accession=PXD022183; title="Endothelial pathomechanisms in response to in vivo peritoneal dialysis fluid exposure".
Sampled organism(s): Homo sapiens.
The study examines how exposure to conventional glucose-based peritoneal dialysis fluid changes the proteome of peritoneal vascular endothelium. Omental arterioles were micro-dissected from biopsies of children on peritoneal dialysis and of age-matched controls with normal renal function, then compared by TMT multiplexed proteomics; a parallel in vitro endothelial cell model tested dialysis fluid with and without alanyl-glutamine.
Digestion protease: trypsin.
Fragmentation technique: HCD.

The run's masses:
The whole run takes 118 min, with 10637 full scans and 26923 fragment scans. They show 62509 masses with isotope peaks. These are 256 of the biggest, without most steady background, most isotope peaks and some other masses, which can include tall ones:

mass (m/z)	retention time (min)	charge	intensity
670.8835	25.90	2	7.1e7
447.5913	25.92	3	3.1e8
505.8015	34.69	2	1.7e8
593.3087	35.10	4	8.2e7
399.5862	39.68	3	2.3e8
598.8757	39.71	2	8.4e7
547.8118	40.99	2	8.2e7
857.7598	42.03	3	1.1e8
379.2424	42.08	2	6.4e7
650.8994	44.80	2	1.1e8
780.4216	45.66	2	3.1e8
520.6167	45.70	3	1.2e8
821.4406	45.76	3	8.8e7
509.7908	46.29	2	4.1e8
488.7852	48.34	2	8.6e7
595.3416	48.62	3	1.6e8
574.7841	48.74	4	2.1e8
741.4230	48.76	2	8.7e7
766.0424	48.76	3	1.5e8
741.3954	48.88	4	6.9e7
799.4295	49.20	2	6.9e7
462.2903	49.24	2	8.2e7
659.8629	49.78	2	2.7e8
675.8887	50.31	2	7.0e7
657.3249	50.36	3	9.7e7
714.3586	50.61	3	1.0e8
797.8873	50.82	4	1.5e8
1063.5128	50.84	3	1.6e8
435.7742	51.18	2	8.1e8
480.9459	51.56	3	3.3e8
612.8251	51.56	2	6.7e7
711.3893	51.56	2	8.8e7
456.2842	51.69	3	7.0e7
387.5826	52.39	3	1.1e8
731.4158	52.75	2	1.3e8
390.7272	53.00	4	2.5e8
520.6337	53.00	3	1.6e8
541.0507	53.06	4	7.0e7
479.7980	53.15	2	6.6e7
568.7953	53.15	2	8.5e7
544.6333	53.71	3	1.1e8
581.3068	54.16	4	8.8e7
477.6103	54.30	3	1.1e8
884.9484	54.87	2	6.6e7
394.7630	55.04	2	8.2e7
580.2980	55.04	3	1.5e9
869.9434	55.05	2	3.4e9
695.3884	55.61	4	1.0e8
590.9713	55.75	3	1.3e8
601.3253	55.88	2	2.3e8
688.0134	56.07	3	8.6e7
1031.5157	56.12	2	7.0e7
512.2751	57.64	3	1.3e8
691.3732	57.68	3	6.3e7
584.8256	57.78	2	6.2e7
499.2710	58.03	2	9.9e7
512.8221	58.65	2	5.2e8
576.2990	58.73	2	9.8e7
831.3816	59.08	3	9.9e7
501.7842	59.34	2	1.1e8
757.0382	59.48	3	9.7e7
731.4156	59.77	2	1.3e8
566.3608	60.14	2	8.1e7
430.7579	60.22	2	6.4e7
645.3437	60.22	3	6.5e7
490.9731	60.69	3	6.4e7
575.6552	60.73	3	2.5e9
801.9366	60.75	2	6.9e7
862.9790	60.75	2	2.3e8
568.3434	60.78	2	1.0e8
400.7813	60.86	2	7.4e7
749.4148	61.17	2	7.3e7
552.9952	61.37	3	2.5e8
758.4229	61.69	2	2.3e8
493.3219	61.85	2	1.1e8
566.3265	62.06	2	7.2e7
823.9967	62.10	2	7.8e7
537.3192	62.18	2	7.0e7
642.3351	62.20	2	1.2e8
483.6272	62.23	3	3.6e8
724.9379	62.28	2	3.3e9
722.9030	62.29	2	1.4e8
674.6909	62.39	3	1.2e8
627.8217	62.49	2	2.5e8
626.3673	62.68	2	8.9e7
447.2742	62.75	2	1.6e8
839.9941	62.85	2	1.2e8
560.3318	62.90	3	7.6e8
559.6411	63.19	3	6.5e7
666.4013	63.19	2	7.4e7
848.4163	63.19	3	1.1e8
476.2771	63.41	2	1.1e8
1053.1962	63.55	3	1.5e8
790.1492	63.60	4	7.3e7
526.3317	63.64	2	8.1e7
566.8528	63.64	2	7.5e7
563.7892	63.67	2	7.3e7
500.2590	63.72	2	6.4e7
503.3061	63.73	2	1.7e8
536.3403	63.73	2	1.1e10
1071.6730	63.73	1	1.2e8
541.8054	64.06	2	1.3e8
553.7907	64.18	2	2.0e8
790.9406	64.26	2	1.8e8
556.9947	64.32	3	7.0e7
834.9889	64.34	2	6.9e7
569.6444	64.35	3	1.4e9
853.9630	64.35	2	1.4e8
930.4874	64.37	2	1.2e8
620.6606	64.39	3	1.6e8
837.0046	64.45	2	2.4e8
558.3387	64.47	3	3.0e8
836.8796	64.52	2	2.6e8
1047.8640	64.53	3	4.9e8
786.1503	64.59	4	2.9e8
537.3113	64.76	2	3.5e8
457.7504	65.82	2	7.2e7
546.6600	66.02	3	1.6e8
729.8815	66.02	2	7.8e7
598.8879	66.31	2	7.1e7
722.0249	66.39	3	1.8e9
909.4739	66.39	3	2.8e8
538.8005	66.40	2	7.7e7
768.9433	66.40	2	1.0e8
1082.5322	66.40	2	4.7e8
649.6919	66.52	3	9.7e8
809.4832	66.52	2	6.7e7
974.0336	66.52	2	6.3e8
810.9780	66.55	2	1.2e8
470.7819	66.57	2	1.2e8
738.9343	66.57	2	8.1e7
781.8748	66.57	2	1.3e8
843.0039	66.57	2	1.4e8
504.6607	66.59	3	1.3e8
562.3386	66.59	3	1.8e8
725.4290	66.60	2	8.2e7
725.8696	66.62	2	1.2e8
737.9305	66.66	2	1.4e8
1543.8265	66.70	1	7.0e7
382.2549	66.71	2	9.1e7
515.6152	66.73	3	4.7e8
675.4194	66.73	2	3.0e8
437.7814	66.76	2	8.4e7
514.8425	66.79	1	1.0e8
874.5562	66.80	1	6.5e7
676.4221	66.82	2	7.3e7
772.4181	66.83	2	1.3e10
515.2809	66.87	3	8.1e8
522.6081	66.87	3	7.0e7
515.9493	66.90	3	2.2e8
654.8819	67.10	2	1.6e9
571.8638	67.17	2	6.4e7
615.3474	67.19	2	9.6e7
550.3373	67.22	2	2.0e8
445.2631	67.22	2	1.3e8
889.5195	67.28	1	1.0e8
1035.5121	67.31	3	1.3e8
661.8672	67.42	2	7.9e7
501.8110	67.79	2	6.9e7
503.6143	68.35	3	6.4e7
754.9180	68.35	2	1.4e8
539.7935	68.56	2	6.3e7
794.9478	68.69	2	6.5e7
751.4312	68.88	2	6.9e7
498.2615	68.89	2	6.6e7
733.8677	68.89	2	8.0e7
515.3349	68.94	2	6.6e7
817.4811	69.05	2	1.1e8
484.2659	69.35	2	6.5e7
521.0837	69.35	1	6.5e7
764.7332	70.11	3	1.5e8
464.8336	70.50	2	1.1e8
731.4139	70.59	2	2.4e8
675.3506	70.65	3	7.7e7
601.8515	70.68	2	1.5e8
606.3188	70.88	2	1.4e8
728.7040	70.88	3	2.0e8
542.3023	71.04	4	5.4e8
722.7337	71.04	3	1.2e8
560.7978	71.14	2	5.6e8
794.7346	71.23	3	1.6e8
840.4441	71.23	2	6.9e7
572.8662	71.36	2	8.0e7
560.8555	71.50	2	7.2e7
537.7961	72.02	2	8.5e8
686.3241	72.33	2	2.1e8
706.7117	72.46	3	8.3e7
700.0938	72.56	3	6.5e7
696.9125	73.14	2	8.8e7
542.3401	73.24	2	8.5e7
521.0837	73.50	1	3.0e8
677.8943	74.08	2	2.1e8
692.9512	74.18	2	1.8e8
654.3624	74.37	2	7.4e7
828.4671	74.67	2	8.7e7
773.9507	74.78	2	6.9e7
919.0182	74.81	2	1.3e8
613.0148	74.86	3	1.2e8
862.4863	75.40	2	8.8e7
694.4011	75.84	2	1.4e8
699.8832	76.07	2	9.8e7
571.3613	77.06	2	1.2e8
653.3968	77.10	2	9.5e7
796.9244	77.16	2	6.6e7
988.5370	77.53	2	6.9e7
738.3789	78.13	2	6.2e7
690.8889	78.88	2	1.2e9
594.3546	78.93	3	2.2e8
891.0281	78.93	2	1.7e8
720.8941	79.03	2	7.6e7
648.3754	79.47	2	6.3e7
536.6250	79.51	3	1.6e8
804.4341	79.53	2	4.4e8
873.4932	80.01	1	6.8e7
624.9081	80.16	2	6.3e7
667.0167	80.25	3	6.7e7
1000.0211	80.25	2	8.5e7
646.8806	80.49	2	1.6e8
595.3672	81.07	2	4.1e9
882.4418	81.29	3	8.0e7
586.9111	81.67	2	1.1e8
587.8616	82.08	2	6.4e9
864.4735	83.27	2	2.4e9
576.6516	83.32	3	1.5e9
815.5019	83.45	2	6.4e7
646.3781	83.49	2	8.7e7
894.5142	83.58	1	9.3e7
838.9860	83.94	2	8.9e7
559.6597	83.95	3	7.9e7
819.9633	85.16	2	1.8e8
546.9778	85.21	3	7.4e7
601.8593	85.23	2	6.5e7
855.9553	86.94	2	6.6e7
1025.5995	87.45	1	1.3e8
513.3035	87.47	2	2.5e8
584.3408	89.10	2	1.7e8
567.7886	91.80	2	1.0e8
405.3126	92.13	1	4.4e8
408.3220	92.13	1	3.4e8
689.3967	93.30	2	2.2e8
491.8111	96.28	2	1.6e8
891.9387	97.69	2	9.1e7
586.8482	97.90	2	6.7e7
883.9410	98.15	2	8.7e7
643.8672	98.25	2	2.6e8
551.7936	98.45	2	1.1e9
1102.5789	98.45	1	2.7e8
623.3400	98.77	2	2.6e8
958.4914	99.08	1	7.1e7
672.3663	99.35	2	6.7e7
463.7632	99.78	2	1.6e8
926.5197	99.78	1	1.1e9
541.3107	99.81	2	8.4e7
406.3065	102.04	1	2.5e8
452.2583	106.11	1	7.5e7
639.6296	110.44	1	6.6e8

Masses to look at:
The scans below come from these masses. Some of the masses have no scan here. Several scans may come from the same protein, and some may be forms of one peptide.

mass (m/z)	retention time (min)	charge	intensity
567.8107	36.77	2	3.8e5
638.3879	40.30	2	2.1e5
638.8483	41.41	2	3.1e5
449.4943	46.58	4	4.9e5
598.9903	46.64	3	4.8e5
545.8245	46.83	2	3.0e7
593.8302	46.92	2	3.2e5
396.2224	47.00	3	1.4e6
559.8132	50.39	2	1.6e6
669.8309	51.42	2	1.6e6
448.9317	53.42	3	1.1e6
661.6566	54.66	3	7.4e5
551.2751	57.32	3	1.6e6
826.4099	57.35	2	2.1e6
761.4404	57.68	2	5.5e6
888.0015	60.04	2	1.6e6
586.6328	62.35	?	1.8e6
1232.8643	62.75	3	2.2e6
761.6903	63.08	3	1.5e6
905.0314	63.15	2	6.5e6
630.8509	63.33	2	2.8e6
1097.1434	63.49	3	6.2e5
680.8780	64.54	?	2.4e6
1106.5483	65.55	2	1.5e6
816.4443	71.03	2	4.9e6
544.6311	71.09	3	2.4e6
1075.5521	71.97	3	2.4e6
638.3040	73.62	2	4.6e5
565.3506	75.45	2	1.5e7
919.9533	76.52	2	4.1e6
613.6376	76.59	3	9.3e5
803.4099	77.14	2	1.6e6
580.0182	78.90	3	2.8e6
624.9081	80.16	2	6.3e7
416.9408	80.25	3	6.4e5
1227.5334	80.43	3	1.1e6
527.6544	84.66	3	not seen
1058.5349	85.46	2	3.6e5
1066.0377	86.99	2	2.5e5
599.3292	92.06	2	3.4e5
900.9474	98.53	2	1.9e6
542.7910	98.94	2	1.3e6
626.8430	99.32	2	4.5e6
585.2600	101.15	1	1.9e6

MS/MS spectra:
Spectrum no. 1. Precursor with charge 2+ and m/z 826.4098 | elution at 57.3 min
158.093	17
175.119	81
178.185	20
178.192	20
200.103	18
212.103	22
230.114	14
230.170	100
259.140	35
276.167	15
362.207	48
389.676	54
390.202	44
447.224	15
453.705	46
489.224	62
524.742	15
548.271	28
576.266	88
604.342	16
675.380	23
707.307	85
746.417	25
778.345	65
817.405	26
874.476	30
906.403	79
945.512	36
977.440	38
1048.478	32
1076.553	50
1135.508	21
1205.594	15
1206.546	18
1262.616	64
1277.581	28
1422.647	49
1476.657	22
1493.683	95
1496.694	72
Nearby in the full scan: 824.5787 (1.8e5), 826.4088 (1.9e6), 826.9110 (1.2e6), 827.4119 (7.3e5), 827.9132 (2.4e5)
Assigned peaks: 175.119 (y1), 276.167 (y2), 604.342 (y6), 675.380 (y7), 746.417 (y8), 874.476 (y9), 945.512 (y10), 1076.553 (y11), 1205.594 (y12), 1262.616 (y13), 390.202 (b1), 447.224 (b2), 576.266 (b3), 707.307 (b4), 778.345 (b5), 906.403 (b6), 977.440 (b7), 1048.478 (b8), 1135.508 (b9), 1206.546 (b10), 1277.581 (b11), 158.093 (y1-NH3), 259.140 (y2-NH3), 362.207 (a1), 548.271 (a3), 817.405 (prec-H2O 2+), 200.103 (internal AQ), 212.103 (internal AAS-H2O), 230.114 (internal AAS), 230.170 (cleaved tag)
Best hit: [TMT6plex]-C[Carbamidomethyl]GEMAQAASAAVTR
Chance of being right: 99%
Protein: Valine--tRNA ligase (VARS1, P26640)

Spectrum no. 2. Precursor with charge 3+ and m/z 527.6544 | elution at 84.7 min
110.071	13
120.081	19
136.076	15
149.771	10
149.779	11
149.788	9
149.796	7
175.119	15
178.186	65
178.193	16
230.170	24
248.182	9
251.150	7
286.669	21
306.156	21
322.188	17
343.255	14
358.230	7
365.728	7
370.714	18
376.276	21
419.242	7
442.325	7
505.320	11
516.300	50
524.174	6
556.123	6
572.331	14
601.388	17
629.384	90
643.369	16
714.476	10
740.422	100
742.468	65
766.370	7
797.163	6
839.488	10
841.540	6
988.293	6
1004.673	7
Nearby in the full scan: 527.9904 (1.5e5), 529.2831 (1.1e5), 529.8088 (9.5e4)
Assigned peaks: 175.119 (y1), 322.188 (y2), 572.331 (y4), 286.669 (y4 2+), 643.369 (y5), 740.422 (y6), 370.714 (y6 2+), 839.488 (y7), 358.230 (b1), 516.300 (b3), 629.384 (b4), 742.468 (b5), 841.540 (b6), 601.388 (a4), 714.476 (a5), 251.150 (internal HI), 306.156 (internal PAH), 419.242 (internal PAHI), 110.071 (imm(H)), 120.081 (imm(F)), 230.170 (cleaved tag)
Best hit: [TMT6plex]-QTGLLVPAHIFR
Chance of being right: 99%
Protein: Fibulin-2 (FBLN2, P98095)

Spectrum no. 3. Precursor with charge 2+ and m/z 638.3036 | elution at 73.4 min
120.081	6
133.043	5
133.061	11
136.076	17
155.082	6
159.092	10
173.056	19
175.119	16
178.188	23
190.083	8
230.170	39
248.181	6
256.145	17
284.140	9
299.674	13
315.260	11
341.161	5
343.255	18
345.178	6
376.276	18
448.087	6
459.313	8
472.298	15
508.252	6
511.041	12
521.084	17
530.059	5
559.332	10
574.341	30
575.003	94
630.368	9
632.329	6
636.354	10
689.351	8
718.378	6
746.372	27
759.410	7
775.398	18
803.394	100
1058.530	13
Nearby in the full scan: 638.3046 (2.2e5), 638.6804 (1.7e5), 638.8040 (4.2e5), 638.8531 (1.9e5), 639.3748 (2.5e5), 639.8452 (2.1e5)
Assigned peaks: 133.061 (y1), 190.083 (y2), 343.255 (b1), 472.298 (b2), 632.329 (b3), 689.351 (b4), 746.372 (b5), 803.394 (b6), 173.056 (y2-NH3), 315.260 (a1), 718.378 (a5), 775.398 (a6), 341.161 (internal GPW), 133.043 (imm(C(cam))), 159.092 (imm(W)), 230.170 (cleaved tag)
Best hit: [TMT6plex]-LEC[Carbamidomethyl]GGGPWGN
Chance of being right: 99%
Protein: Aldehyde dehydrogenase 1A1 (ALDH1A1, P00352)

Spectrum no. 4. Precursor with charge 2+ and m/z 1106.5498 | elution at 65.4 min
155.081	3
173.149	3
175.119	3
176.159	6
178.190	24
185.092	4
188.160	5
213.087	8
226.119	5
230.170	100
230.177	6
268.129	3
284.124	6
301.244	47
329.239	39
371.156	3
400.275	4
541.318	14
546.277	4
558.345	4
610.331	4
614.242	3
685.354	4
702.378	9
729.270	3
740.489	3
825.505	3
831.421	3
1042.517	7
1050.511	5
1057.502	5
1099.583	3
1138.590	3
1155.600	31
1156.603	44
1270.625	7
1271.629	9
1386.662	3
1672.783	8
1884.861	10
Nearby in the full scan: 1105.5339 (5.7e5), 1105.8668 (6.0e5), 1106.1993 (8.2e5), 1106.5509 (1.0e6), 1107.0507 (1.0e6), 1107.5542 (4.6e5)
Assigned peaks: 546.277 (y5), 702.378 (y6), 831.421 (y7), 1155.600 (y11), 1270.625 (y12), 329.239 (b1), 541.318 (b3), 1057.502 (b8), 685.354 (y6-NH3), 301.244 (a1), 226.119 (internal GPA), 284.124 (internal PDA), 371.156 (internal PDAS), 614.242 (internal PDASQD), 230.170 (cleaved tag), 1156.603 (y11 M+1), 1271.629 (y12 M+1)
Best hit: [TMT6plex]-VPDASQDDGPAVERPSTEL
Chance of being right: 90%
Protein: Prostaglandin G/H synthase 1 (PTGS1, P23219)

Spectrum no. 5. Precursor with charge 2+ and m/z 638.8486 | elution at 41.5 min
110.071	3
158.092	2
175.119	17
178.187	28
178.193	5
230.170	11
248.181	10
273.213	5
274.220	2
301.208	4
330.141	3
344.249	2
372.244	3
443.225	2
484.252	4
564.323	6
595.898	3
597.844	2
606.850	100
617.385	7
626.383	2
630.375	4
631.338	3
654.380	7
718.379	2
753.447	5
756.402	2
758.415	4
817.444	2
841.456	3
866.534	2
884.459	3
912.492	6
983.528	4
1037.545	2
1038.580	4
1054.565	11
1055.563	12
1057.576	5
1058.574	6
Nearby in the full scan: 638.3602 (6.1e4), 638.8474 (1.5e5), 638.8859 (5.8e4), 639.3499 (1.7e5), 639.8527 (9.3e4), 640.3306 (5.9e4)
Assigned peaks: 175.119 (y1), 758.415 (y7), 301.208 (b1), 372.244 (b2), 718.379 (b5), 817.444 (b6), 158.092 (y1-NH3), 330.141 (y3-NH3), 443.225 (y4-NH3), 841.456 (y8-CH4SO), 912.492 (y9-CH4SO), 654.380 (b5-CH4SO), 753.447 (b6-CH4SO), 866.534 (b7-CH4SO), 1038.580 (b9-CH4SO), 273.213 (a1), 344.249 (a2), 606.850 (prec-CH4SO 2+), 230.170 (cleaved tag)
Best hit: [TMT6plex]-AAM[Oxidation]AQVIGDR
Chance of being right: 99%
Protein: N-acylethanolamine-hydrolyzing acid amidase (NAAA, Q02083)

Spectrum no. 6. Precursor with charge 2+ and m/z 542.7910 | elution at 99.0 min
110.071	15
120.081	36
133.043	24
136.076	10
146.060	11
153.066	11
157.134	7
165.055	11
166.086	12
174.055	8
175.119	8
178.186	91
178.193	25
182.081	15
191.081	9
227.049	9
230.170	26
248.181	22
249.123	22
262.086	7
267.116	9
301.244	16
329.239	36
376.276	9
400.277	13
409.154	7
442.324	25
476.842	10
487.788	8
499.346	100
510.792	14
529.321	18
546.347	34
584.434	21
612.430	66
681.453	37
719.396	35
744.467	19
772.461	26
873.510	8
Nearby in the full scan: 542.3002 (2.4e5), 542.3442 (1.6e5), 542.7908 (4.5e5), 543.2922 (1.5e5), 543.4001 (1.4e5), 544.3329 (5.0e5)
Assigned peaks: 166.086 (y1), 329.239 (b1), 442.324 (b2), 499.346 (b3), 612.430 (b4), 772.461 (b5), 249.123 (y2-CH4SO), 409.154 (y3-CH4SO), 301.244 (a1), 584.434 (a4), 744.467 (a5), 510.792 (prec-CH4SO 2+), 120.081 (imm(F)), 133.043 (imm(C(cam))), 230.170 (cleaved tag)
Best hit: [TMT6plex]-VLGLC[Carbamidomethyl]M[Oxidation]F
Chance of being right: 99%
Protein: Mas-related G-protein coupled receptor member F (MRGPRF, Q96AM1)

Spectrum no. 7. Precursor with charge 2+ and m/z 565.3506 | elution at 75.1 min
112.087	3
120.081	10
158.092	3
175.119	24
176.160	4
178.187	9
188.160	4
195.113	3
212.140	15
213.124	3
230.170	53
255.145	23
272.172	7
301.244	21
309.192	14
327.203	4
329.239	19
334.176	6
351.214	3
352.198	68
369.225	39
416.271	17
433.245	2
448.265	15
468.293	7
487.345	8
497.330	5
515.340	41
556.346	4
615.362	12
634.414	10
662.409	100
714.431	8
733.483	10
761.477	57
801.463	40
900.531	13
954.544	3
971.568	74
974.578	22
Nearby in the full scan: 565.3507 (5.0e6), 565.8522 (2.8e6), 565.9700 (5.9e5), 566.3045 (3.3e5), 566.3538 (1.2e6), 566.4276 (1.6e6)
Assigned peaks: 175.119 (y1), 272.172 (y2), 369.225 (y3), 468.293 (y4), 615.362 (y5), 714.431 (y6), 801.463 (y7), 329.239 (b1), 416.271 (b2), 515.340 (b3), 662.409 (b4), 761.477 (b5), 158.092 (y1-NH3), 255.145 (y2-NH3), 351.214 (y3-H2O), 352.198 (y3-NH3), 497.330 (b3-H2O), 301.244 (a1), 487.345 (a3), 634.414 (a4), 733.483 (a5), 556.346 (prec-H2O 2+), 195.113 (internal PP), 334.176 (internal SVF), 433.245 (internal SVFV), 112.087 (imm(R-NH3)), 120.081 (imm(F)), 230.170 (cleaved tag)
Best hit: [TMT6plex]-VSVFVPPR
Chance of being right: 99%
Protein: Immunoglobulin heavy constant mu (IGHM, P01871) (or a close relative)

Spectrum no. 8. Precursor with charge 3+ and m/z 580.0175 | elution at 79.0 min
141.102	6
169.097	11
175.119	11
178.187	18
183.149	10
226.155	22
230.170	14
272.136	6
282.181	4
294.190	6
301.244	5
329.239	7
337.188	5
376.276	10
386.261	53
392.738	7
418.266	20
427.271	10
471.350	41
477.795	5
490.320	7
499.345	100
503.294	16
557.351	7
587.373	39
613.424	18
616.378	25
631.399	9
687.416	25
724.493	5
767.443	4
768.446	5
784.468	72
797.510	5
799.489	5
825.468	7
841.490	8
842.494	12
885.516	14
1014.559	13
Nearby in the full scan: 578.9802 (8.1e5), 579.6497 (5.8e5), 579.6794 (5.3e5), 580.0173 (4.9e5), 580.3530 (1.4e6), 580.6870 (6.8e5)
Assigned peaks: 175.119 (y1), 503.294 (y4), 616.378 (y5), 687.416 (y6), 784.468 (y7), 392.738 (y7 2+), 885.516 (y8), 1014.559 (y9), 724.493 (b5), 427.271 (b6 2+), 477.795 (b7 2+), 272.136 (y2-NH3), 767.443 (y7-NH3), 418.266 (b6-H2O 2+), 282.181 (internal PAL), 230.170 (cleaved tag)
Best hit: VGIPK[TMT6plex]ETPALTINR
Chance of being right: 99%
Protein: 3-ketoacyl-CoA thiolase, mitochondrial (ACAA2, P42765)

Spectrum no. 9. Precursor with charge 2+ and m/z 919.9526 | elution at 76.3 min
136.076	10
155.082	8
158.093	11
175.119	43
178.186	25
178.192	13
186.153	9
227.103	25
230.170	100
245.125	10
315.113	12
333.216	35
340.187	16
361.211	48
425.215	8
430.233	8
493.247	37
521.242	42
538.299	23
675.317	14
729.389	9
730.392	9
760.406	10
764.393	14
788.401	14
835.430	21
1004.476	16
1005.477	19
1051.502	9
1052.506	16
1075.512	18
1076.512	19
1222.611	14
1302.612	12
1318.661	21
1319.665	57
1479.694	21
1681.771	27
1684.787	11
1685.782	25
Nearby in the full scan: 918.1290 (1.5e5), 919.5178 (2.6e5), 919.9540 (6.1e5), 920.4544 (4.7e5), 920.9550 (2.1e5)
Assigned peaks: 175.119 (y1), 425.215 (y3), 538.299 (y4), 764.393 (y6), 835.430 (y7), 1051.502 (y9), 1318.661 (y12), 361.211 (b1), 521.242 (b2), 675.317 (b4), 788.401 (b5), 1004.476 (b7), 1075.512 (b8), 158.093 (y1-NH3), 245.125 (y2-NH3), 333.216 (a1), 493.247 (a2), 760.406 (a5), 155.082 (internal PG), 227.103 (internal PE), 315.113 (internal C[Carbamidomethyl]PG), 340.187 (internal PEL), 136.076 (imm(Y)), 230.170 (cleaved tag), 1005.477 (b7 M+1), 1076.512 (b8 M+1)
Best hit: [TMT6plex]-MC[Carbamidomethyl]PGLSEAPELYSR
Chance of being right: 99%
Protein: Mas-related G-protein coupled receptor member F (MRGPRF, Q96AM1)

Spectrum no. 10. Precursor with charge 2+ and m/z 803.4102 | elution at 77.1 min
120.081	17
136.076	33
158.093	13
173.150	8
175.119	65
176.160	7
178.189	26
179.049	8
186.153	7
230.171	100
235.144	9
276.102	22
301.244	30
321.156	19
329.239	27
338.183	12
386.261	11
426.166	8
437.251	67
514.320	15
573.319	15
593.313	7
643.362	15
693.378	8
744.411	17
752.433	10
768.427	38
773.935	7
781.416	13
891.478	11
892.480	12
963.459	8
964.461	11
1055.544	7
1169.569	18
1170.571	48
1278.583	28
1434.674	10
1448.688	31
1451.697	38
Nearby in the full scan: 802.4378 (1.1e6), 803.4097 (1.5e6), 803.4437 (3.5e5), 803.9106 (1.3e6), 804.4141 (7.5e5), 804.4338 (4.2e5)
Assigned peaks: 175.119 (y1), 338.183 (y2), 437.251 (y3), 963.459 (y7), 329.239 (b1), 386.261 (b2), 514.320 (b3), 643.362 (b4), 744.411 (b5), 891.478 (b6), 1169.569 (b8), 158.093 (y1-NH3), 321.156 (y2-NH3), 301.244 (a1), 426.166 (internal FYD), 120.081 (imm(F)), 136.076 (imm(Y)), 230.171 (cleaved tag), 892.480 (b6 M+1)
Best hit: [TMT6plex]-VGQETFYDVYR
Chance of being right: 99%
Protein: Ubiquinol-cytochrome c reductase complex assembly factor 5 (UQCC5, Q8WVI0)

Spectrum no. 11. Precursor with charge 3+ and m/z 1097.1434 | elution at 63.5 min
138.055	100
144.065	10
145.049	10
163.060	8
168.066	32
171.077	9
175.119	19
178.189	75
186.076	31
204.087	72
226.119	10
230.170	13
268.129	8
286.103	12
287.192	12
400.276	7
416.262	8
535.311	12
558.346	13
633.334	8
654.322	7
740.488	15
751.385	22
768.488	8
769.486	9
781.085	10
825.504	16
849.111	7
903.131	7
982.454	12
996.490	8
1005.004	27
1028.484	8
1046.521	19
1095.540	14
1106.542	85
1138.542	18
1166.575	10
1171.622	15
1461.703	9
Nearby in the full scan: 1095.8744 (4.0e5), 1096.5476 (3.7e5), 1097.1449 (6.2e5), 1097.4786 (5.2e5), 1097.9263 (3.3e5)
Assigned peaks: no assignments
Best hit: no reliable match

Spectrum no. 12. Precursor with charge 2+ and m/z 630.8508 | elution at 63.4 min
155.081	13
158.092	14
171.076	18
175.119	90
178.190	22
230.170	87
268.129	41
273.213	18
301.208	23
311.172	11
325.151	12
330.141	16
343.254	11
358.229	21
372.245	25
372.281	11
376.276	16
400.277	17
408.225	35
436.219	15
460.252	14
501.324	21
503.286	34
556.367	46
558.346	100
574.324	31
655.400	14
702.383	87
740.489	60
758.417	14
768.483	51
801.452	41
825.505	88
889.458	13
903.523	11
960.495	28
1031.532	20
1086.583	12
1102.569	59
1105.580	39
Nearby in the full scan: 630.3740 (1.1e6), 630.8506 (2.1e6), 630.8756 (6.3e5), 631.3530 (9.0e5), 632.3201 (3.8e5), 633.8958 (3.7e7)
Relative to scan 5, this peptide measures about 16.00 Da lighter. Shared peaks include that scan's b1, b2, y1 and y7. Moved by the same mass: that scan's b5 to 702.383, b6 to 801.452.
Assigned peaks: 175.119 (y1), 460.252 (y4), 758.417 (y7), 889.458 (y8), 960.495 (y9), 301.208 (b1), 372.245 (b2), 503.286 (b3), 574.324 (b4), 702.383 (b5), 801.452 (b6), 1086.583 (b9), 158.092 (y1-NH3), 330.141 (y3-NH3), 273.213 (a1), 230.170 (cleaved tag)
Best hit: [TMT6plex]-AAMAQVIGDR
Chance of being right: 99%
Protein: N-acylethanolamine-hydrolyzing acid amidase (NAAA, Q02083)

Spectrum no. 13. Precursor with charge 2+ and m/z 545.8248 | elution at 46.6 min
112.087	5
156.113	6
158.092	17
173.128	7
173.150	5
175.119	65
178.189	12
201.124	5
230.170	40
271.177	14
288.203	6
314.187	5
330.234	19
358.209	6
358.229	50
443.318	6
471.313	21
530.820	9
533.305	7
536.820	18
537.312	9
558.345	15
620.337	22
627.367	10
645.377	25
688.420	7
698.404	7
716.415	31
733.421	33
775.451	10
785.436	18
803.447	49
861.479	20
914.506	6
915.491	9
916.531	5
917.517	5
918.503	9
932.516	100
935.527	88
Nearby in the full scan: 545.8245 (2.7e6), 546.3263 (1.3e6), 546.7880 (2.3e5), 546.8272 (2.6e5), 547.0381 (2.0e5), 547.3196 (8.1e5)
Assigned peaks: 175.119 (y1), 288.203 (y2), 533.305 (y5), 620.337 (y6), 733.421 (y7), 358.229 (b1), 471.313 (b2), 558.345 (b3), 645.377 (b4), 716.415 (b5), 803.447 (b6), 916.531 (b7), 158.092 (y1-NH3), 271.177 (y2-NH3), 358.209 (y3-NH3), 627.367 (b4-H2O), 698.404 (b5-H2O), 785.436 (b6-H2O), 330.234 (a1), 443.318 (a2), 688.420 (a5), 775.451 (a6), 536.820 (prec-H2O 2+), 537.312 (prec-NH3 2+), 173.128 (internal IS-CO), 201.124 (internal IS), 112.087 (imm(R-NH3)), 230.170 (cleaved tag)
Best hit: [TMT6plex]-QISSASLR
Chance of being right: 99%
Protein: Mitochondrial brown fat uncoupling protein 1 (UCP1, P25874)

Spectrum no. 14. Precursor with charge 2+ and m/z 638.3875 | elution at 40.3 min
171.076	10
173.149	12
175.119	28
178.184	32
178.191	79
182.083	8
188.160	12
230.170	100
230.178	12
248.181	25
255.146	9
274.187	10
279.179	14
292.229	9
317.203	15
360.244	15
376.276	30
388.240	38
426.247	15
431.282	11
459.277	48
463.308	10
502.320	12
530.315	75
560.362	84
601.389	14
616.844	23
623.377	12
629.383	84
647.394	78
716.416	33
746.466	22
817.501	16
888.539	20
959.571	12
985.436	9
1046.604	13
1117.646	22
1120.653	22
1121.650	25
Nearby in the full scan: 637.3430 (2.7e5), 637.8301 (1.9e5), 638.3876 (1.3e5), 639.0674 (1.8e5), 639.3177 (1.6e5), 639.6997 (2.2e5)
Assigned peaks: 376.276 (y1), 463.308 (y2), 560.362 (y3), 647.394 (y4), 746.466 (y5), 817.501 (y6), 888.539 (y7), 959.571 (y8), 317.203 (b1), 388.240 (b2), 459.277 (b3), 530.315 (b4), 629.383 (b5), 716.416 (b6), 360.244 (a2), 431.282 (a3), 502.320 (a4), 601.389 (a5), 230.170 (cleaved tag)
Best hit: [TMT6plex]-SAAAVSPSK[TMT6plex]
Chance of being right: 99%
Protein: Reticulon-4 (RTN4, Q9NQC3)

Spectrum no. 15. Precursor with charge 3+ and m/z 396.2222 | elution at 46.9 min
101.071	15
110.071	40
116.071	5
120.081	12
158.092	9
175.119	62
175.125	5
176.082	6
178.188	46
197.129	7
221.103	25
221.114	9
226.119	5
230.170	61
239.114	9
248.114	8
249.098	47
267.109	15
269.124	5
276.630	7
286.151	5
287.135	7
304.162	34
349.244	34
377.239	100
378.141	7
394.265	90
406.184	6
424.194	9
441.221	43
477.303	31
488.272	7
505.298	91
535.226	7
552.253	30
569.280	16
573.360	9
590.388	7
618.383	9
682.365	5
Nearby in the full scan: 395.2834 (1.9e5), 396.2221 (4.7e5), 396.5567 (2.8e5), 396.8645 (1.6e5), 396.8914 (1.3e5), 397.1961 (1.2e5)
Assigned peaks: 175.119 (y1), 304.162 (y2), 441.221 (y3), 221.114 (y3 2+), 569.280 (y4), 682.365 (y5), 377.239 (b1), 505.298 (b2), 618.383 (b3), 158.092 (y1-NH3), 286.151 (y2-H2O), 287.135 (y2-NH3), 424.194 (y3-NH3), 552.253 (y4-NH3), 276.630 (y4-NH3 2+), 488.272 (b2-NH3), 349.244 (a1), 477.303 (a2), 590.388 (a3), 239.114 (internal HE-CO), 249.098 (internal HE-H2O), 267.109 (internal HE), 101.071 (imm(Q)), 110.071 (imm(H)), 120.081 (imm(F)), 230.170 (cleaved tag)
Best hit: [TMT6plex]-FQLQHER
Chance of being right: 99%
Protein: Mitochondrial thiamine pyrophosphate carrier (SLC25A19, Q9HC21)

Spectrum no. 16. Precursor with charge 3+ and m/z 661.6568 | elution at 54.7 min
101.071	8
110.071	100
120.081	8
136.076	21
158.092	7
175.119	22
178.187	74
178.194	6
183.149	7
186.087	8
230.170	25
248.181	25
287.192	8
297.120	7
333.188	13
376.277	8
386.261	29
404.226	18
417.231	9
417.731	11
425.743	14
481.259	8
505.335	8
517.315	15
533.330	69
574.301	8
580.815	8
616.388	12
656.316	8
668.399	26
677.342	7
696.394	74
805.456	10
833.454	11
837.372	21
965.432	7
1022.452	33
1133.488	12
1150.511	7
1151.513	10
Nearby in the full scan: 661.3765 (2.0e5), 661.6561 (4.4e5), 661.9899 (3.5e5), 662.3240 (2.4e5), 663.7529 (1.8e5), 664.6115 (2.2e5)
Assigned peaks: 175.119 (y1), 333.188 (y3), 404.226 (y4), 517.315 (y5), 677.342 (y6), 837.372 (y7), 965.432 (y8), 1022.452 (y9), 1150.511 (y10), 287.192 (b1), 386.261 (b2), 533.330 (b3), 696.394 (b4), 833.454 (b5), 417.231 (b5 2+), 481.259 (b6 2+), 158.092 (y1-NH3), 1133.488 (y10-NH3), 505.335 (a3), 668.399 (a4), 805.456 (a5), 186.087 (internal QG), 101.071 (imm(Q)), 110.071 (imm(H)), 120.081 (imm(F)), 136.076 (imm(Y)), 230.170 (cleaved tag)
Best hit: [TMT6plex]-GVFYHQGQC[Carbamidomethyl]C[Carbamidomethyl]IAASR
Chance of being right: 99%
Protein: Aldehyde dehydrogenase 1A1 (ALDH1A1, P00352)

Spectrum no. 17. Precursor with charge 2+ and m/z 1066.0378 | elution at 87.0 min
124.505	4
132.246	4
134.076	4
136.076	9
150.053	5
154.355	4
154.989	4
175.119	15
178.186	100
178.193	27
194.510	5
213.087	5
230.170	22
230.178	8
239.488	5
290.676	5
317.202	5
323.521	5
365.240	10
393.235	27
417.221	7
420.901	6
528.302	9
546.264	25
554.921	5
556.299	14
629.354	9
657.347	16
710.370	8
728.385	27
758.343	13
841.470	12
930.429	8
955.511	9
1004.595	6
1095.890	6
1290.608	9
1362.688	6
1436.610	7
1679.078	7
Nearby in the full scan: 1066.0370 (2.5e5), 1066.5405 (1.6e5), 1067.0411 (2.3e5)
Assigned peaks: 175.119 (y1), 417.221 (y3), 546.264 (y4), 758.343 (y6), 930.429 (y8), 1290.608 (y11), 393.235 (b1), 556.299 (b2), 657.347 (b3), 728.385 (b4), 841.470 (b5), 955.511 (b6), 710.370 (b4-H2O), 365.240 (a1), 528.302 (a2), 629.354 (a3), 213.087 (internal PD), 136.076 (imm(Y)), 230.170 (cleaved tag)
Best hit: [TMT6plex]-YYTAINFVATPDEQNR
Chance of being right: 99%
Protein: Attractin (ATRN, O75882)

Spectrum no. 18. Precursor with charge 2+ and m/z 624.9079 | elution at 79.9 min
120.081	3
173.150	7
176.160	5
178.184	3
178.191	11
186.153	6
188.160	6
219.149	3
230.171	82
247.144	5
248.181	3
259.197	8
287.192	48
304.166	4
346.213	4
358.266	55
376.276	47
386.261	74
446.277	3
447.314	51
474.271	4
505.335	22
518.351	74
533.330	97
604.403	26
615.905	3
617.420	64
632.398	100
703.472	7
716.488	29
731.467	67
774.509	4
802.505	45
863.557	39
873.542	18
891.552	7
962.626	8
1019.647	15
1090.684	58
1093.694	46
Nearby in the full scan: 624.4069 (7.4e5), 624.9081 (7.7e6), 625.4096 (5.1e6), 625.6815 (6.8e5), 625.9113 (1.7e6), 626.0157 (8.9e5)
Assigned peaks: 376.276 (y1), 447.314 (y2), 518.351 (y3), 617.420 (y4), 716.488 (y5), 863.557 (y6), 962.626 (y7), 287.192 (b1), 386.261 (b2), 533.330 (b3), 632.398 (b4), 731.467 (b5), 802.505 (b6), 873.542 (b7), 259.197 (a1), 358.266 (a2), 505.335 (a3), 604.403 (a4), 703.472 (a5), 774.509 (a6), 615.905 (prec-H2O 2+), 219.149 (internal VF-CO), 247.144 (internal VF), 346.213 (internal VFV), 120.081 (imm(F)), 230.171 (cleaved tag)
Best hit: [TMT6plex]-GVFVVAAK[TMT6plex]
Chance of being right: 99%
Protein: 3-ketoacyl-CoA thiolase, mitochondrial (ACAA2, P42765)

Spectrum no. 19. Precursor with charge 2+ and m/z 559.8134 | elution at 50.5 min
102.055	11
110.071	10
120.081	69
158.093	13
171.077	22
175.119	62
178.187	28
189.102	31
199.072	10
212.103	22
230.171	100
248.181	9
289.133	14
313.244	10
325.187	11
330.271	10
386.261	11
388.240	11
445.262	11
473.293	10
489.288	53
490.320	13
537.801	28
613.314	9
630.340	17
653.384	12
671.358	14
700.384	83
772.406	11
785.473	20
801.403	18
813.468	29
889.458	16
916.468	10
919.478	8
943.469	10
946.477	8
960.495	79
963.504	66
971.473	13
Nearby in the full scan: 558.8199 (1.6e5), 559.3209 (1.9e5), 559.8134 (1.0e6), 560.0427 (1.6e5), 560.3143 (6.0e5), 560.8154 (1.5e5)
Assigned peaks: 175.119 (y1), 630.340 (y5), 388.240 (b2), 489.288 (b3), 700.384 (b5), 813.468 (b6), 158.093 (y1-NH3), 289.133 (y2-NH3), 613.314 (y5-NH3), 785.473 (a6), 325.187 (internal PNL), 230.171 (cleaved tag)
Best hit: [TMT6plex]-GTTPNLMR
Chance of being right: 98%
Protein: Mitochondrial brown fat uncoupling protein 1 (UCP1, P25874)

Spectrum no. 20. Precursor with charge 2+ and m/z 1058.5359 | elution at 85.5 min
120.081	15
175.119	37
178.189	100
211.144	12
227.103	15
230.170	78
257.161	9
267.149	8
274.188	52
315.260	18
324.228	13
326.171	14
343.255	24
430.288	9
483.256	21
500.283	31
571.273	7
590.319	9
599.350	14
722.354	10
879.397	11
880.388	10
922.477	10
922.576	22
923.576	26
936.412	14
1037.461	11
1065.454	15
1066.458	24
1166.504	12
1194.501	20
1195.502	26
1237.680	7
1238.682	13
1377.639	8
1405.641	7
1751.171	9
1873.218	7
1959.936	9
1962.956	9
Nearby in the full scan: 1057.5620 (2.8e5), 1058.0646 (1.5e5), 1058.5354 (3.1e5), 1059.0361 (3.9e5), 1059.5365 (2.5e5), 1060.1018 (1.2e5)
Assigned peaks: 175.119 (y1), 274.188 (y2), 500.283 (y4), 599.350 (y5), 922.576 (y8), 1237.680 (y11), 343.255 (b1), 430.288 (b2), 590.319 (b3), 879.397 (b5), 936.412 (b6), 1065.454 (b7), 1194.501 (b8), 257.161 (y2-NH3), 483.256 (y4-NH3), 315.260 (a1), 1037.461 (a7), 1166.504 (a8), 211.144 (internal PL), 227.103 (internal EP), 324.228 (internal PLI), 326.171 (internal VPE), 230.170 (cleaved tag), 923.576 (y8 M+1), 1195.502 (b8 M+1)
Best hit: [TMT6plex]-LSC[Carbamidomethyl]C[Carbamidomethyl]EGEEPLIVPEVR
Chance of being right: 99%
Protein: Fibulin-2 (FBLN2, P98095)

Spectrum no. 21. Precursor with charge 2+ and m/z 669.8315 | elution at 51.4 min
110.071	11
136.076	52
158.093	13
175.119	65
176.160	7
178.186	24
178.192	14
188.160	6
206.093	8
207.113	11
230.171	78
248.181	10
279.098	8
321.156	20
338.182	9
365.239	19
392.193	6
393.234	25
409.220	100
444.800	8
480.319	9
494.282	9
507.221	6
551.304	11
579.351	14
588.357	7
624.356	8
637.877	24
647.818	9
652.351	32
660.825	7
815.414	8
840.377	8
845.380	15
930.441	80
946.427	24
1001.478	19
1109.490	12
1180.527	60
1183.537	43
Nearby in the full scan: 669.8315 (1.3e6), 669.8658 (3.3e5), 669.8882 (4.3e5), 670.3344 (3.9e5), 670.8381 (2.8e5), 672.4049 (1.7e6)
Assigned peaks: 175.119 (y1), 338.182 (y2), 409.220 (y3), 845.380 (y7), 946.427 (y8), 393.234 (b1), 494.282 (b2), 551.304 (b3), 652.351 (b4), 815.414 (b5), 930.441 (b6), 1001.478 (b7), 158.093 (y1-NH3), 321.156 (y2-NH3), 392.193 (y3-NH3), 507.221 (y4-NH3), 365.239 (a1), 624.356 (a4), 660.825 (prec-H2O 2+), 279.098 (internal YN[Deamidated]), 136.076 (imm(Y)), 230.171 (cleaved tag)
Best hit: [TMT6plex]-YTGTYN[Deamidated]AYR
Chance of being right: 99%
Protein: Mitochondrial brown fat uncoupling protein 1 (UCP1, P25874)

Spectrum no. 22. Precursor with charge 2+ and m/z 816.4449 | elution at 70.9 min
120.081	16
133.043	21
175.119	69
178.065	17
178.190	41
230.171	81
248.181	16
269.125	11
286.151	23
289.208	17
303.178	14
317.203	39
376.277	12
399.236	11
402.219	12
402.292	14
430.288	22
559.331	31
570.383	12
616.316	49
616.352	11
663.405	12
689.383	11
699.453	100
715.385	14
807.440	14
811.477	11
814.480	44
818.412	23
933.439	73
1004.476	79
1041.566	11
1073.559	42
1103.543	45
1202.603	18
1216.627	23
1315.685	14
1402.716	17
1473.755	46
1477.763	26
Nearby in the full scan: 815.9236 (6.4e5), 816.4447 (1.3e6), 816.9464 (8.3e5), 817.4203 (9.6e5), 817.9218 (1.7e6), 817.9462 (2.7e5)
Assigned peaks: 175.119 (y1), 303.178 (y2), 699.453 (y6), 814.480 (y7), 1073.559 (y10), 1202.603 (y11), 1315.685 (y12), 317.203 (b1), 430.288 (b2), 559.331 (b3), 616.352 (b4), 818.412 (b6), 933.439 (b7), 1004.476 (b8), 1103.543 (b9), 1216.627 (b10), 286.151 (y2-NH3), 399.236 (y3-NH3), 289.208 (a1), 402.292 (a2), 807.440 (prec-H2O 2+), 230.171 (cleaved tag)
Best hit: [TMT6plex]-SLEGSDDAVLLQR
Chance of being right: 99%
Protein: Dystrophin (DMD, P11532)

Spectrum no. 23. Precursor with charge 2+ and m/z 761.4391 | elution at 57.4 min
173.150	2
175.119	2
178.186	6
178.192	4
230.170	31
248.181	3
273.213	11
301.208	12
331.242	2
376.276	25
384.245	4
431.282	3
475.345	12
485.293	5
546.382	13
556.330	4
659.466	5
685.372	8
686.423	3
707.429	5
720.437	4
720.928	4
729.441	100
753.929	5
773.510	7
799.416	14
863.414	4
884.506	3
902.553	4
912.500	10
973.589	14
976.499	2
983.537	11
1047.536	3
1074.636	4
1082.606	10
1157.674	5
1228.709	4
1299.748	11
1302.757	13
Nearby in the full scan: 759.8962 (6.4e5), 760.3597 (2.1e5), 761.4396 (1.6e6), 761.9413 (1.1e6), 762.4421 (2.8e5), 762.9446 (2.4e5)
Assigned peaks: 376.276 (y1), 475.345 (y2), 546.382 (y3), 659.466 (y4), 773.510 (y5), 902.553 (y6), 973.589 (y7), 1074.636 (y8), 301.208 (b1), 863.414 (b6), 976.499 (b7), 1047.536 (b8), 1157.674 (y9-CH4SO), 384.245 (b2-CH4SO), 485.293 (b3-CH4SO), 556.330 (b4-CH4SO), 685.372 (b5-CH4SO), 799.416 (b6-CH4SO), 912.500 (b7-CH4SO), 983.537 (b8-CH4SO), 1082.606 (b9-CH4SO), 273.213 (a1), 729.441 (prec-CH4SO 2+), 230.170 (cleaved tag)
Best hit: [TMT6plex]-AM[Oxidation]TAENLAVK[TMT6plex]
Chance of being right: 99%
Protein: 3-ketoacyl-CoA thiolase, mitochondrial (ACAA2, P42765)

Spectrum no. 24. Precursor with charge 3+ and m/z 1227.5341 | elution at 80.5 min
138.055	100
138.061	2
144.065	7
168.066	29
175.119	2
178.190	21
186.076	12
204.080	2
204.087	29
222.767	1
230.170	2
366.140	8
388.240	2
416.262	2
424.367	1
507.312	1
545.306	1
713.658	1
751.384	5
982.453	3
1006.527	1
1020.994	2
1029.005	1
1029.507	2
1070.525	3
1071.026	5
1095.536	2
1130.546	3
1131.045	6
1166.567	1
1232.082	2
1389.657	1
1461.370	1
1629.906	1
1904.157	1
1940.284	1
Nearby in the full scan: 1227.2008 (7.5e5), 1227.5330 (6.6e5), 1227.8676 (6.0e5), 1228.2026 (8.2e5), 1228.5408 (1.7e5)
Assigned peaks: 175.119 (y1), 416.262 (y3), 545.306 (y4), 388.240 (b2), 751.384 (b5), 982.453 (b7), 1095.536 (b8), 1166.567 (b9), 507.312 (a3), 138.055 (HexNAc fragment oxonium), 144.065 (HexNAc fragment oxonium), 168.066 (HexNAc-2H2O oxonium), 186.076 (HexNAc-H2O oxonium), 204.087 (HexNAc oxonium), 366.140 (HexHexNAc oxonium), 1029.005 (Y0 2+), 1130.546 (Y1 2+), 1232.082 (Y2 2+), 230.170 (cleaved tag), 1029.507 (Y0 2+ M+1), 1131.045 (Y1 2+ M+1)
Best hit: [TMT6plex]-GTFTDC[Carbamidomethyl]ALAN[Glycan:HexNAc4Hex5]MTEQIR as its M+1 isotope
Chance of being right: 90%
Protein: Collagen alpha-2(VI) chain (COL6A2, P12110)

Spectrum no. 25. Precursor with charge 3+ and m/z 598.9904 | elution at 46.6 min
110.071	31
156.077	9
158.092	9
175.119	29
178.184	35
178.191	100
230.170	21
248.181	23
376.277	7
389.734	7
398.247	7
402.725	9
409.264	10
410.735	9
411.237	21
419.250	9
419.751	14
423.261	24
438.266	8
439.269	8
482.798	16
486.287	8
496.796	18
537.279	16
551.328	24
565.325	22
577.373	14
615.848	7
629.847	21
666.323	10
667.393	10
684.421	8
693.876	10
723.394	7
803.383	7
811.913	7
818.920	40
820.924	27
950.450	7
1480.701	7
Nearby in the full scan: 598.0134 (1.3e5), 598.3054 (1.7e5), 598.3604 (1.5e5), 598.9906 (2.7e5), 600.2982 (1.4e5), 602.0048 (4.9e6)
Assigned peaks: 175.119 (y1), 537.279 (y4), 666.323 (y5), 803.383 (y6), 950.450 (y7), 423.261 (b3 2+), 496.796 (b4 2+), 565.325 (b5 2+), 629.847 (b6 2+), 693.876 (b7 2+), 158.092 (y1-NH3), 110.071 (imm(H)), 230.170 (cleaved tag)
Best hit: [TMT6plex]-K[TMT6plex]EEFHEQSFR
Chance of being right: 99%
Protein: Factor VII-activating protease (HABP2, Q14520)

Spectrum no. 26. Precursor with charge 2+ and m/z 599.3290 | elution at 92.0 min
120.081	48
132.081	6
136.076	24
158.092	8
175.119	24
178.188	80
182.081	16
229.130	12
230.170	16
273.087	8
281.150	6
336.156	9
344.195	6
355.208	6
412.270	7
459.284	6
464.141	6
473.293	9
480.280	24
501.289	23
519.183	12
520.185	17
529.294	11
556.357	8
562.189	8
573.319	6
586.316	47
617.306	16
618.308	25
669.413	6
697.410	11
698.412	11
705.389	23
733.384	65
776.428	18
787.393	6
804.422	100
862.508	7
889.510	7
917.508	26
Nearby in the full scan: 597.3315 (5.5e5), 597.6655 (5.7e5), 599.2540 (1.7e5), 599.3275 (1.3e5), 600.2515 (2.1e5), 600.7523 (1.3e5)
Assigned peaks: 182.081 (y1), 281.150 (y2), 529.294 (b3), 586.316 (b4), 733.384 (b5), 804.422 (b6), 917.508 (b7), 787.393 (b6-NH3), 705.389 (a5), 776.428 (a6), 889.510 (a7), 120.081 (imm(F)), 136.076 (imm(Y)), 230.170 (cleaved tag)
Best hit: [TMT6plex]-NGQGFALVY
Chance of being right: 99%
Protein: Ras-related protein Rap-1b (RAP1B, P61224) (or a close relative)

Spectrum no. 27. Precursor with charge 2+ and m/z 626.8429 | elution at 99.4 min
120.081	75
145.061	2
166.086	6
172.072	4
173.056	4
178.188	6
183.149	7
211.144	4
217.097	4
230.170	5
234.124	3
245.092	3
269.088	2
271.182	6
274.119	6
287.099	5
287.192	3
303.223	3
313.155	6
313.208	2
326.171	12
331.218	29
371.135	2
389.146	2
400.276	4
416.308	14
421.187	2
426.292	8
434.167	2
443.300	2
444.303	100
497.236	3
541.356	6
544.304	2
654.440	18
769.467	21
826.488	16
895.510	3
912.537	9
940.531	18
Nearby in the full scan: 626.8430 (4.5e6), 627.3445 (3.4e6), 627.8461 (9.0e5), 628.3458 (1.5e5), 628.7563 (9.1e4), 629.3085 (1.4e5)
Assigned peaks: 166.086 (y1), 313.155 (y2), 331.218 (b1), 444.303 (b2), 541.356 (b3), 654.440 (b4), 769.467 (b5), 826.488 (b6), 940.531 (b7), 426.292 (b2-H2O), 303.223 (a1), 416.308 (a2), 912.537 (a7), 145.061 (internal DG-CO), 172.072 (internal GN), 173.056 (internal DG), 183.149 (internal IP-CO), 211.144 (internal IP), 287.099 (internal DGN), 326.171 (internal PID), 434.167 (internal DGNF), 497.236 (internal PIDGN), 120.081 (imm(F)), 230.170 (cleaved tag)
Best hit: [TMT6plex]-TIPIDGNFF
Chance of being right: 99%
Protein: Aldehyde dehydrogenase 1A1 (ALDH1A1, P00352)

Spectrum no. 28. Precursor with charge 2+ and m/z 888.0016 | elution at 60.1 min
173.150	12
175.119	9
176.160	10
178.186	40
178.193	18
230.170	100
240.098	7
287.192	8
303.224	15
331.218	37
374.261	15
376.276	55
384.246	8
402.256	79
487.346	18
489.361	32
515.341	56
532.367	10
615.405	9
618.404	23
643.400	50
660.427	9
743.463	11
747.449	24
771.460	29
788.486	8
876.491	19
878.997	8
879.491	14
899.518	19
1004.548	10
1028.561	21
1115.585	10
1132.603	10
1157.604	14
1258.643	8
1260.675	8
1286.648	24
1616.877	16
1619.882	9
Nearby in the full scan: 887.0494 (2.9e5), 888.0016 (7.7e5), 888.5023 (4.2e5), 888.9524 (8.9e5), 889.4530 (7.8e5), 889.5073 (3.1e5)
Assigned peaks: 376.276 (y1), 489.361 (y2), 618.404 (y3), 747.449 (y4), 876.491 (y5), 1004.548 (y6), 1132.603 (y7), 1260.675 (y8), 331.218 (b1), 402.256 (b2), 515.341 (b3), 643.400 (b4), 771.460 (b5), 899.518 (b6), 1028.561 (b7), 1157.604 (b8), 1286.648 (b9), 1115.585 (y7-NH3), 384.246 (b2-H2O), 303.224 (a1), 374.261 (a2), 487.346 (a3), 615.405 (a4), 743.463 (a5), 878.997 (prec-H2O 2+), 879.491 (prec-NH3 2+), 230.170 (cleaved tag)
Best hit: [TMT6plex]-TALQQQEEEIK[TMT6plex]
Chance of being right: 99%
Protein: KN motif and ankyrin repeat domain-containing protein 4 (KANK4, Q5T7N3)

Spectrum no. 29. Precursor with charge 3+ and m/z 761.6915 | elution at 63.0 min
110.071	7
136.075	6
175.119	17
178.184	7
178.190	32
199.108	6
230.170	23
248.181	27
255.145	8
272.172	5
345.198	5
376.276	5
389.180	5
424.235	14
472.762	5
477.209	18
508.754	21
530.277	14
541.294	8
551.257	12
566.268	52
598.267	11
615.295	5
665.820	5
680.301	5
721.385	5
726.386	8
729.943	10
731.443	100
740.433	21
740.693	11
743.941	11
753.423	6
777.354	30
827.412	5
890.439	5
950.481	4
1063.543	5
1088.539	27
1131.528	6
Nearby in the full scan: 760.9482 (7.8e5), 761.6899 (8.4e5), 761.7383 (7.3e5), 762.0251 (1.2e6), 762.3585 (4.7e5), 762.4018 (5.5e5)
Assigned peaks: 175.119 (y1), 551.257 (y4), 680.301 (y5), 777.354 (y6), 389.180 (y6 2+), 890.439 (y7), 1088.539 (y9), 345.198 (b1), 598.267 (b8 2+), 477.209 (y3-NH3), 541.294 (b3-NH3), 1131.528 (b8-CH4SO), 136.075 (imm(Y)), 230.170 (cleaved tag)
Best hit: [TMT6plex]-DRGPM[Oxidation]YDDPTLPEGW[Dioxidation]TR
Chance of being right: 25%
Alternatives: [TMT6plex]-DRGP[Oxidation]MYDDPTLPEGW[Dioxidation]TR 10%
The site of the modification is ambiguous.
Protein: Methyl-CpG-binding protein 2 (MECP2, P51608), if the peptide is right

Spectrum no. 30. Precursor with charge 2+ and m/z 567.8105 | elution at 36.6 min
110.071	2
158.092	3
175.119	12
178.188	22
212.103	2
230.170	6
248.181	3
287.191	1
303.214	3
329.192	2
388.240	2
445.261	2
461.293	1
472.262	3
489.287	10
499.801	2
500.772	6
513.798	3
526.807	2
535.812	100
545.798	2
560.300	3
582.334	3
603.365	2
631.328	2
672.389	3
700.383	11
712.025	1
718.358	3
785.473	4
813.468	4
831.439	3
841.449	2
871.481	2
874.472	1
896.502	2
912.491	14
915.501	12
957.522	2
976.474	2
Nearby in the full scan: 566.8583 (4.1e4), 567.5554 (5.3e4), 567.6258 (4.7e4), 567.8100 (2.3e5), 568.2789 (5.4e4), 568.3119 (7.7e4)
Relative to scan 19, the neutral mass is about 15.99 Da heavier. Shared peaks include scan 19's b2, b3, b5, b6 and y1.
Assigned peaks: 175.119 (y1), 287.191 (b1), 388.240 (b2), 489.287 (b3), 700.383 (b5), 813.468 (b6), 158.092 (y1-NH3), 582.334 (y5-CH4SO), 896.502 (b7-CH4SO), 461.293 (a3), 672.389 (a5), 785.473 (a6), 535.812 (prec-CH4SO 2+), 230.170 (cleaved tag)
Best hit: [TMT6plex]-GTTPNLM[Oxidation]R
Chance of being right: 99%
Protein: Mitochondrial brown fat uncoupling protein 1 (UCP1, P25874)

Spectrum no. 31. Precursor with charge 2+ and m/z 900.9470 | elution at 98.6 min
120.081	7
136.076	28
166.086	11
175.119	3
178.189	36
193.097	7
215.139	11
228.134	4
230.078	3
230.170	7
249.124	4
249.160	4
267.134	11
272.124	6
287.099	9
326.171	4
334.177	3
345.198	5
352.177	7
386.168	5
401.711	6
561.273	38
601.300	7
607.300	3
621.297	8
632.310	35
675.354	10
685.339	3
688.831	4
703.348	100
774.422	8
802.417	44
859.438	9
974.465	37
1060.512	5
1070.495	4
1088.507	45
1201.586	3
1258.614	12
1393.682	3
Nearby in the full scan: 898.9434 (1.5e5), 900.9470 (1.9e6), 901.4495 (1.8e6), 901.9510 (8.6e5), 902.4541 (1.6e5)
Assigned peaks: 166.086 (y1), 267.134 (y2), 345.198 (b1), 561.273 (b3), 632.310 (b4), 703.348 (b5), 802.417 (b6), 859.438 (b7), 974.465 (b8), 1088.507 (b9), 1201.586 (b10), 1258.614 (b11), 249.124 (y2-H2O), 685.339 (b5-H2O), 1070.495 (b9-H2O), 675.354 (a5), 774.422 (a6), 1060.512 (a9), 215.139 (internal IT), 228.134 (internal NI), 230.078 (internal DN), 272.124 (internal VGD), 287.099 (internal GDN), 334.177 (internal IGY), 386.168 (internal VGDN), 120.081 (imm(F)), 136.076 (imm(Y)), 230.170 (cleaved tag)
Best hit: [TMT6plex]-DTDAAVGDNIGYITF
Chance of being right: 99%
Protein: Actin-related protein 2/3 complex subunit 2 (ARPC2, O15144)

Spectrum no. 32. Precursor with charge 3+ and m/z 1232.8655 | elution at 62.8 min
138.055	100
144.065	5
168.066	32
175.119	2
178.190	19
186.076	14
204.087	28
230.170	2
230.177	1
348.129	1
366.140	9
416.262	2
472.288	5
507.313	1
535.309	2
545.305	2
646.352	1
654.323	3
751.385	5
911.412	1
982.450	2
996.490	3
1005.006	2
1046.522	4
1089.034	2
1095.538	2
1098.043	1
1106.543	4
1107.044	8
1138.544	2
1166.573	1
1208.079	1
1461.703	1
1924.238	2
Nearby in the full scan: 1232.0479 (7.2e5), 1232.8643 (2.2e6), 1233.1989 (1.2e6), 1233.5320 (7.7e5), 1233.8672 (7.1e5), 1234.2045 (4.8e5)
Assigned peaks: no assignments
Best hit: no peptide assigned

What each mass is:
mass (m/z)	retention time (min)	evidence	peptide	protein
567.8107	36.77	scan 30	[TMT6plex]-GTTPNLM[Oxidation]R	UCP1
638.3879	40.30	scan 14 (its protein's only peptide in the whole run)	[TMT6plex]-SAAAVSPSK[TMT6plex]	RTN4 (rests on one peptide)
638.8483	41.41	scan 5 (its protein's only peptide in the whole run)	[TMT6plex]-AAM[Oxidation]AQVIGDR	NAAA (rests on one peptide)
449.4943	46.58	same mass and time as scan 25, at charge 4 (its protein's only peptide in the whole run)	[TMT6plex]-K[TMT6plex]EEFHEQSFR	HABP2 (rests on one peptide)
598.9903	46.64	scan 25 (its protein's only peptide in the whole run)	[TMT6plex]-K[TMT6plex]EEFHEQSFR	HABP2 (rests on one peptide)
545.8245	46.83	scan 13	[TMT6plex]-QISSASLR	UCP1
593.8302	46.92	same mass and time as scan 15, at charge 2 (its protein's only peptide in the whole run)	[TMT6plex]-FQLQHER	SLC25A19 (rests on one peptide)
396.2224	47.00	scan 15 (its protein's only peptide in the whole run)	[TMT6plex]-FQLQHER	SLC25A19 (rests on one peptide)
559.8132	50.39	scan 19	[TMT6plex]-GTTPNLMR	UCP1
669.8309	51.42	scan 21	[TMT6plex]-YTGTYN[Deamidated]AYR	UCP1
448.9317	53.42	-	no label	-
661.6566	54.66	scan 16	[TMT6plex]-GVFYHQGQC[Carbamidomethyl]C[Carbamidomethyl]IAASR	ALDH1A1
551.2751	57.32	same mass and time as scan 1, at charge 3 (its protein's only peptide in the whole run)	[TMT6plex]-C[Carbamidomethyl]GEMAQAASAAVTR	VARS1 (rests on one peptide)
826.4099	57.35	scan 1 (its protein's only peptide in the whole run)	[TMT6plex]-C[Carbamidomethyl]GEMAQAASAAVTR	VARS1 (rests on one peptide)
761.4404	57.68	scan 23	[TMT6plex]-AM[Oxidation]TAENLAVK[TMT6plex]	ACAA2
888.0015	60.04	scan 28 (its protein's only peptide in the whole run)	[TMT6plex]-TALQQQEEEIK[TMT6plex]	KANK4 (rests on one peptide)
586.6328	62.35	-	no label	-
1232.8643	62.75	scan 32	no label	-
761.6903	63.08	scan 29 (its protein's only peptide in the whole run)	[TMT6plex]-DRGPM[Oxidation]YDDPTLPEGW[Dioxidation]TR (only a guess)	MECP2, if the peptide is right (rests on one peptide)
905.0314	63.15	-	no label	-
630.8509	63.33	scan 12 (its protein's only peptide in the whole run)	[TMT6plex]-AAMAQVIGDR	NAAA (rests on one peptide)
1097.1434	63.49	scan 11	no label	-
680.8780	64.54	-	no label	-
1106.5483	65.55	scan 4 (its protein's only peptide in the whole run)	[TMT6plex]-VPDASQDDGPAVERPSTEL	PTGS1 (rests on one peptide)
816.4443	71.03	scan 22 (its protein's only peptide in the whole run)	[TMT6plex]-SLEGSDDAVLLQR	DMD (rests on one peptide)
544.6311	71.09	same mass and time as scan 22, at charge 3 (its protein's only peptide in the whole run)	[TMT6plex]-SLEGSDDAVLLQR	DMD (rests on one peptide)
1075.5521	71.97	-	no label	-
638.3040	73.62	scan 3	[TMT6plex]-LEC[Carbamidomethyl]GGGPWGN	ALDH1A1
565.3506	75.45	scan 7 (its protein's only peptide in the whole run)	[TMT6plex]-VSVFVPPR	IGHM (or a close relative) (rests on one peptide)
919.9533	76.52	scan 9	[TMT6plex]-MC[Carbamidomethyl]PGLSEAPELYSR	MRGPRF
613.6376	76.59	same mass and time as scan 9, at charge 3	[TMT6plex]-MC[Carbamidomethyl]PGLSEAPELYSR	MRGPRF
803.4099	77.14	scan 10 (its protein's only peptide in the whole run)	[TMT6plex]-VGQETFYDVYR	UQCC5 (rests on one peptide)
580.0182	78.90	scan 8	VGIPK[TMT6plex]ETPALTINR	ACAA2
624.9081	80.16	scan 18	[TMT6plex]-GVFVVAAK[TMT6plex]	ACAA2
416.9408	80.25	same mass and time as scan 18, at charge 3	[TMT6plex]-GVFVVAAK[TMT6plex]	ACAA2
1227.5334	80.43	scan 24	[TMT6plex]-GTFTDC[Carbamidomethyl]ALAN[Glycan:HexNAc4Hex5]MTEQIR as its M+1 isotope	COL6A2
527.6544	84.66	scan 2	[TMT6plex]-QTGLLVPAHIFR	FBLN2
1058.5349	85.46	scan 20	[TMT6plex]-LSC[Carbamidomethyl]C[Carbamidomethyl]EGEEPLIVPEVR	FBLN2
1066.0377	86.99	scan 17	[TMT6plex]-YYTAINFVATPDEQNR	ATRN
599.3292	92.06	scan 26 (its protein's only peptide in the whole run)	[TMT6plex]-NGQGFALVY	RAP1B (or a close relative) (rests on one peptide)
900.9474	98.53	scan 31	[TMT6plex]-DTDAAVGDNIGYITF	ARPC2
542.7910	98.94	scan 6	[TMT6plex]-VLGLC[Carbamidomethyl]M[Oxidation]F	MRGPRF
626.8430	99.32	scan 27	[TMT6plex]-TIPIDGNFF	ALDH1A1
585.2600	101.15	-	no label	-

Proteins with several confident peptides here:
- Scans 2 and 20: 2 peptides of Fibulin-2 (FBLN2, P98095). These scans cover residues 550-565 and 1094-1105 of its 1184 residues.
- Scans 3, 16 and 27: 3 peptides of Aldehyde dehydrogenase 1A1 (ALDH1A1, P00352). These scans cover residues 144-152, 294-308 and 368-377 of its 501 residues.
- Scans 6 and 9: 2 peptides of Mas-related G-protein coupled receptor member F (MRGPRF, Q96AM1). These scans cover residues 17-30 and 121-127 of its 343 residues.
- Scans 8, 18 and 23: 3 peptides of 3-ketoacyl-CoA thiolase, mitochondrial (ACAA2, P42765). These scans cover residues 6-13, 77-90 and 162-171 of its 397 residues.
- Scans 13, 19, 21 and 30: 3 peptides of Mitochondrial brown fat uncoupling protein 1 (UCP1, P25874). These scans cover residues 85-92, 154-162 and 176-183 of its 307 residues.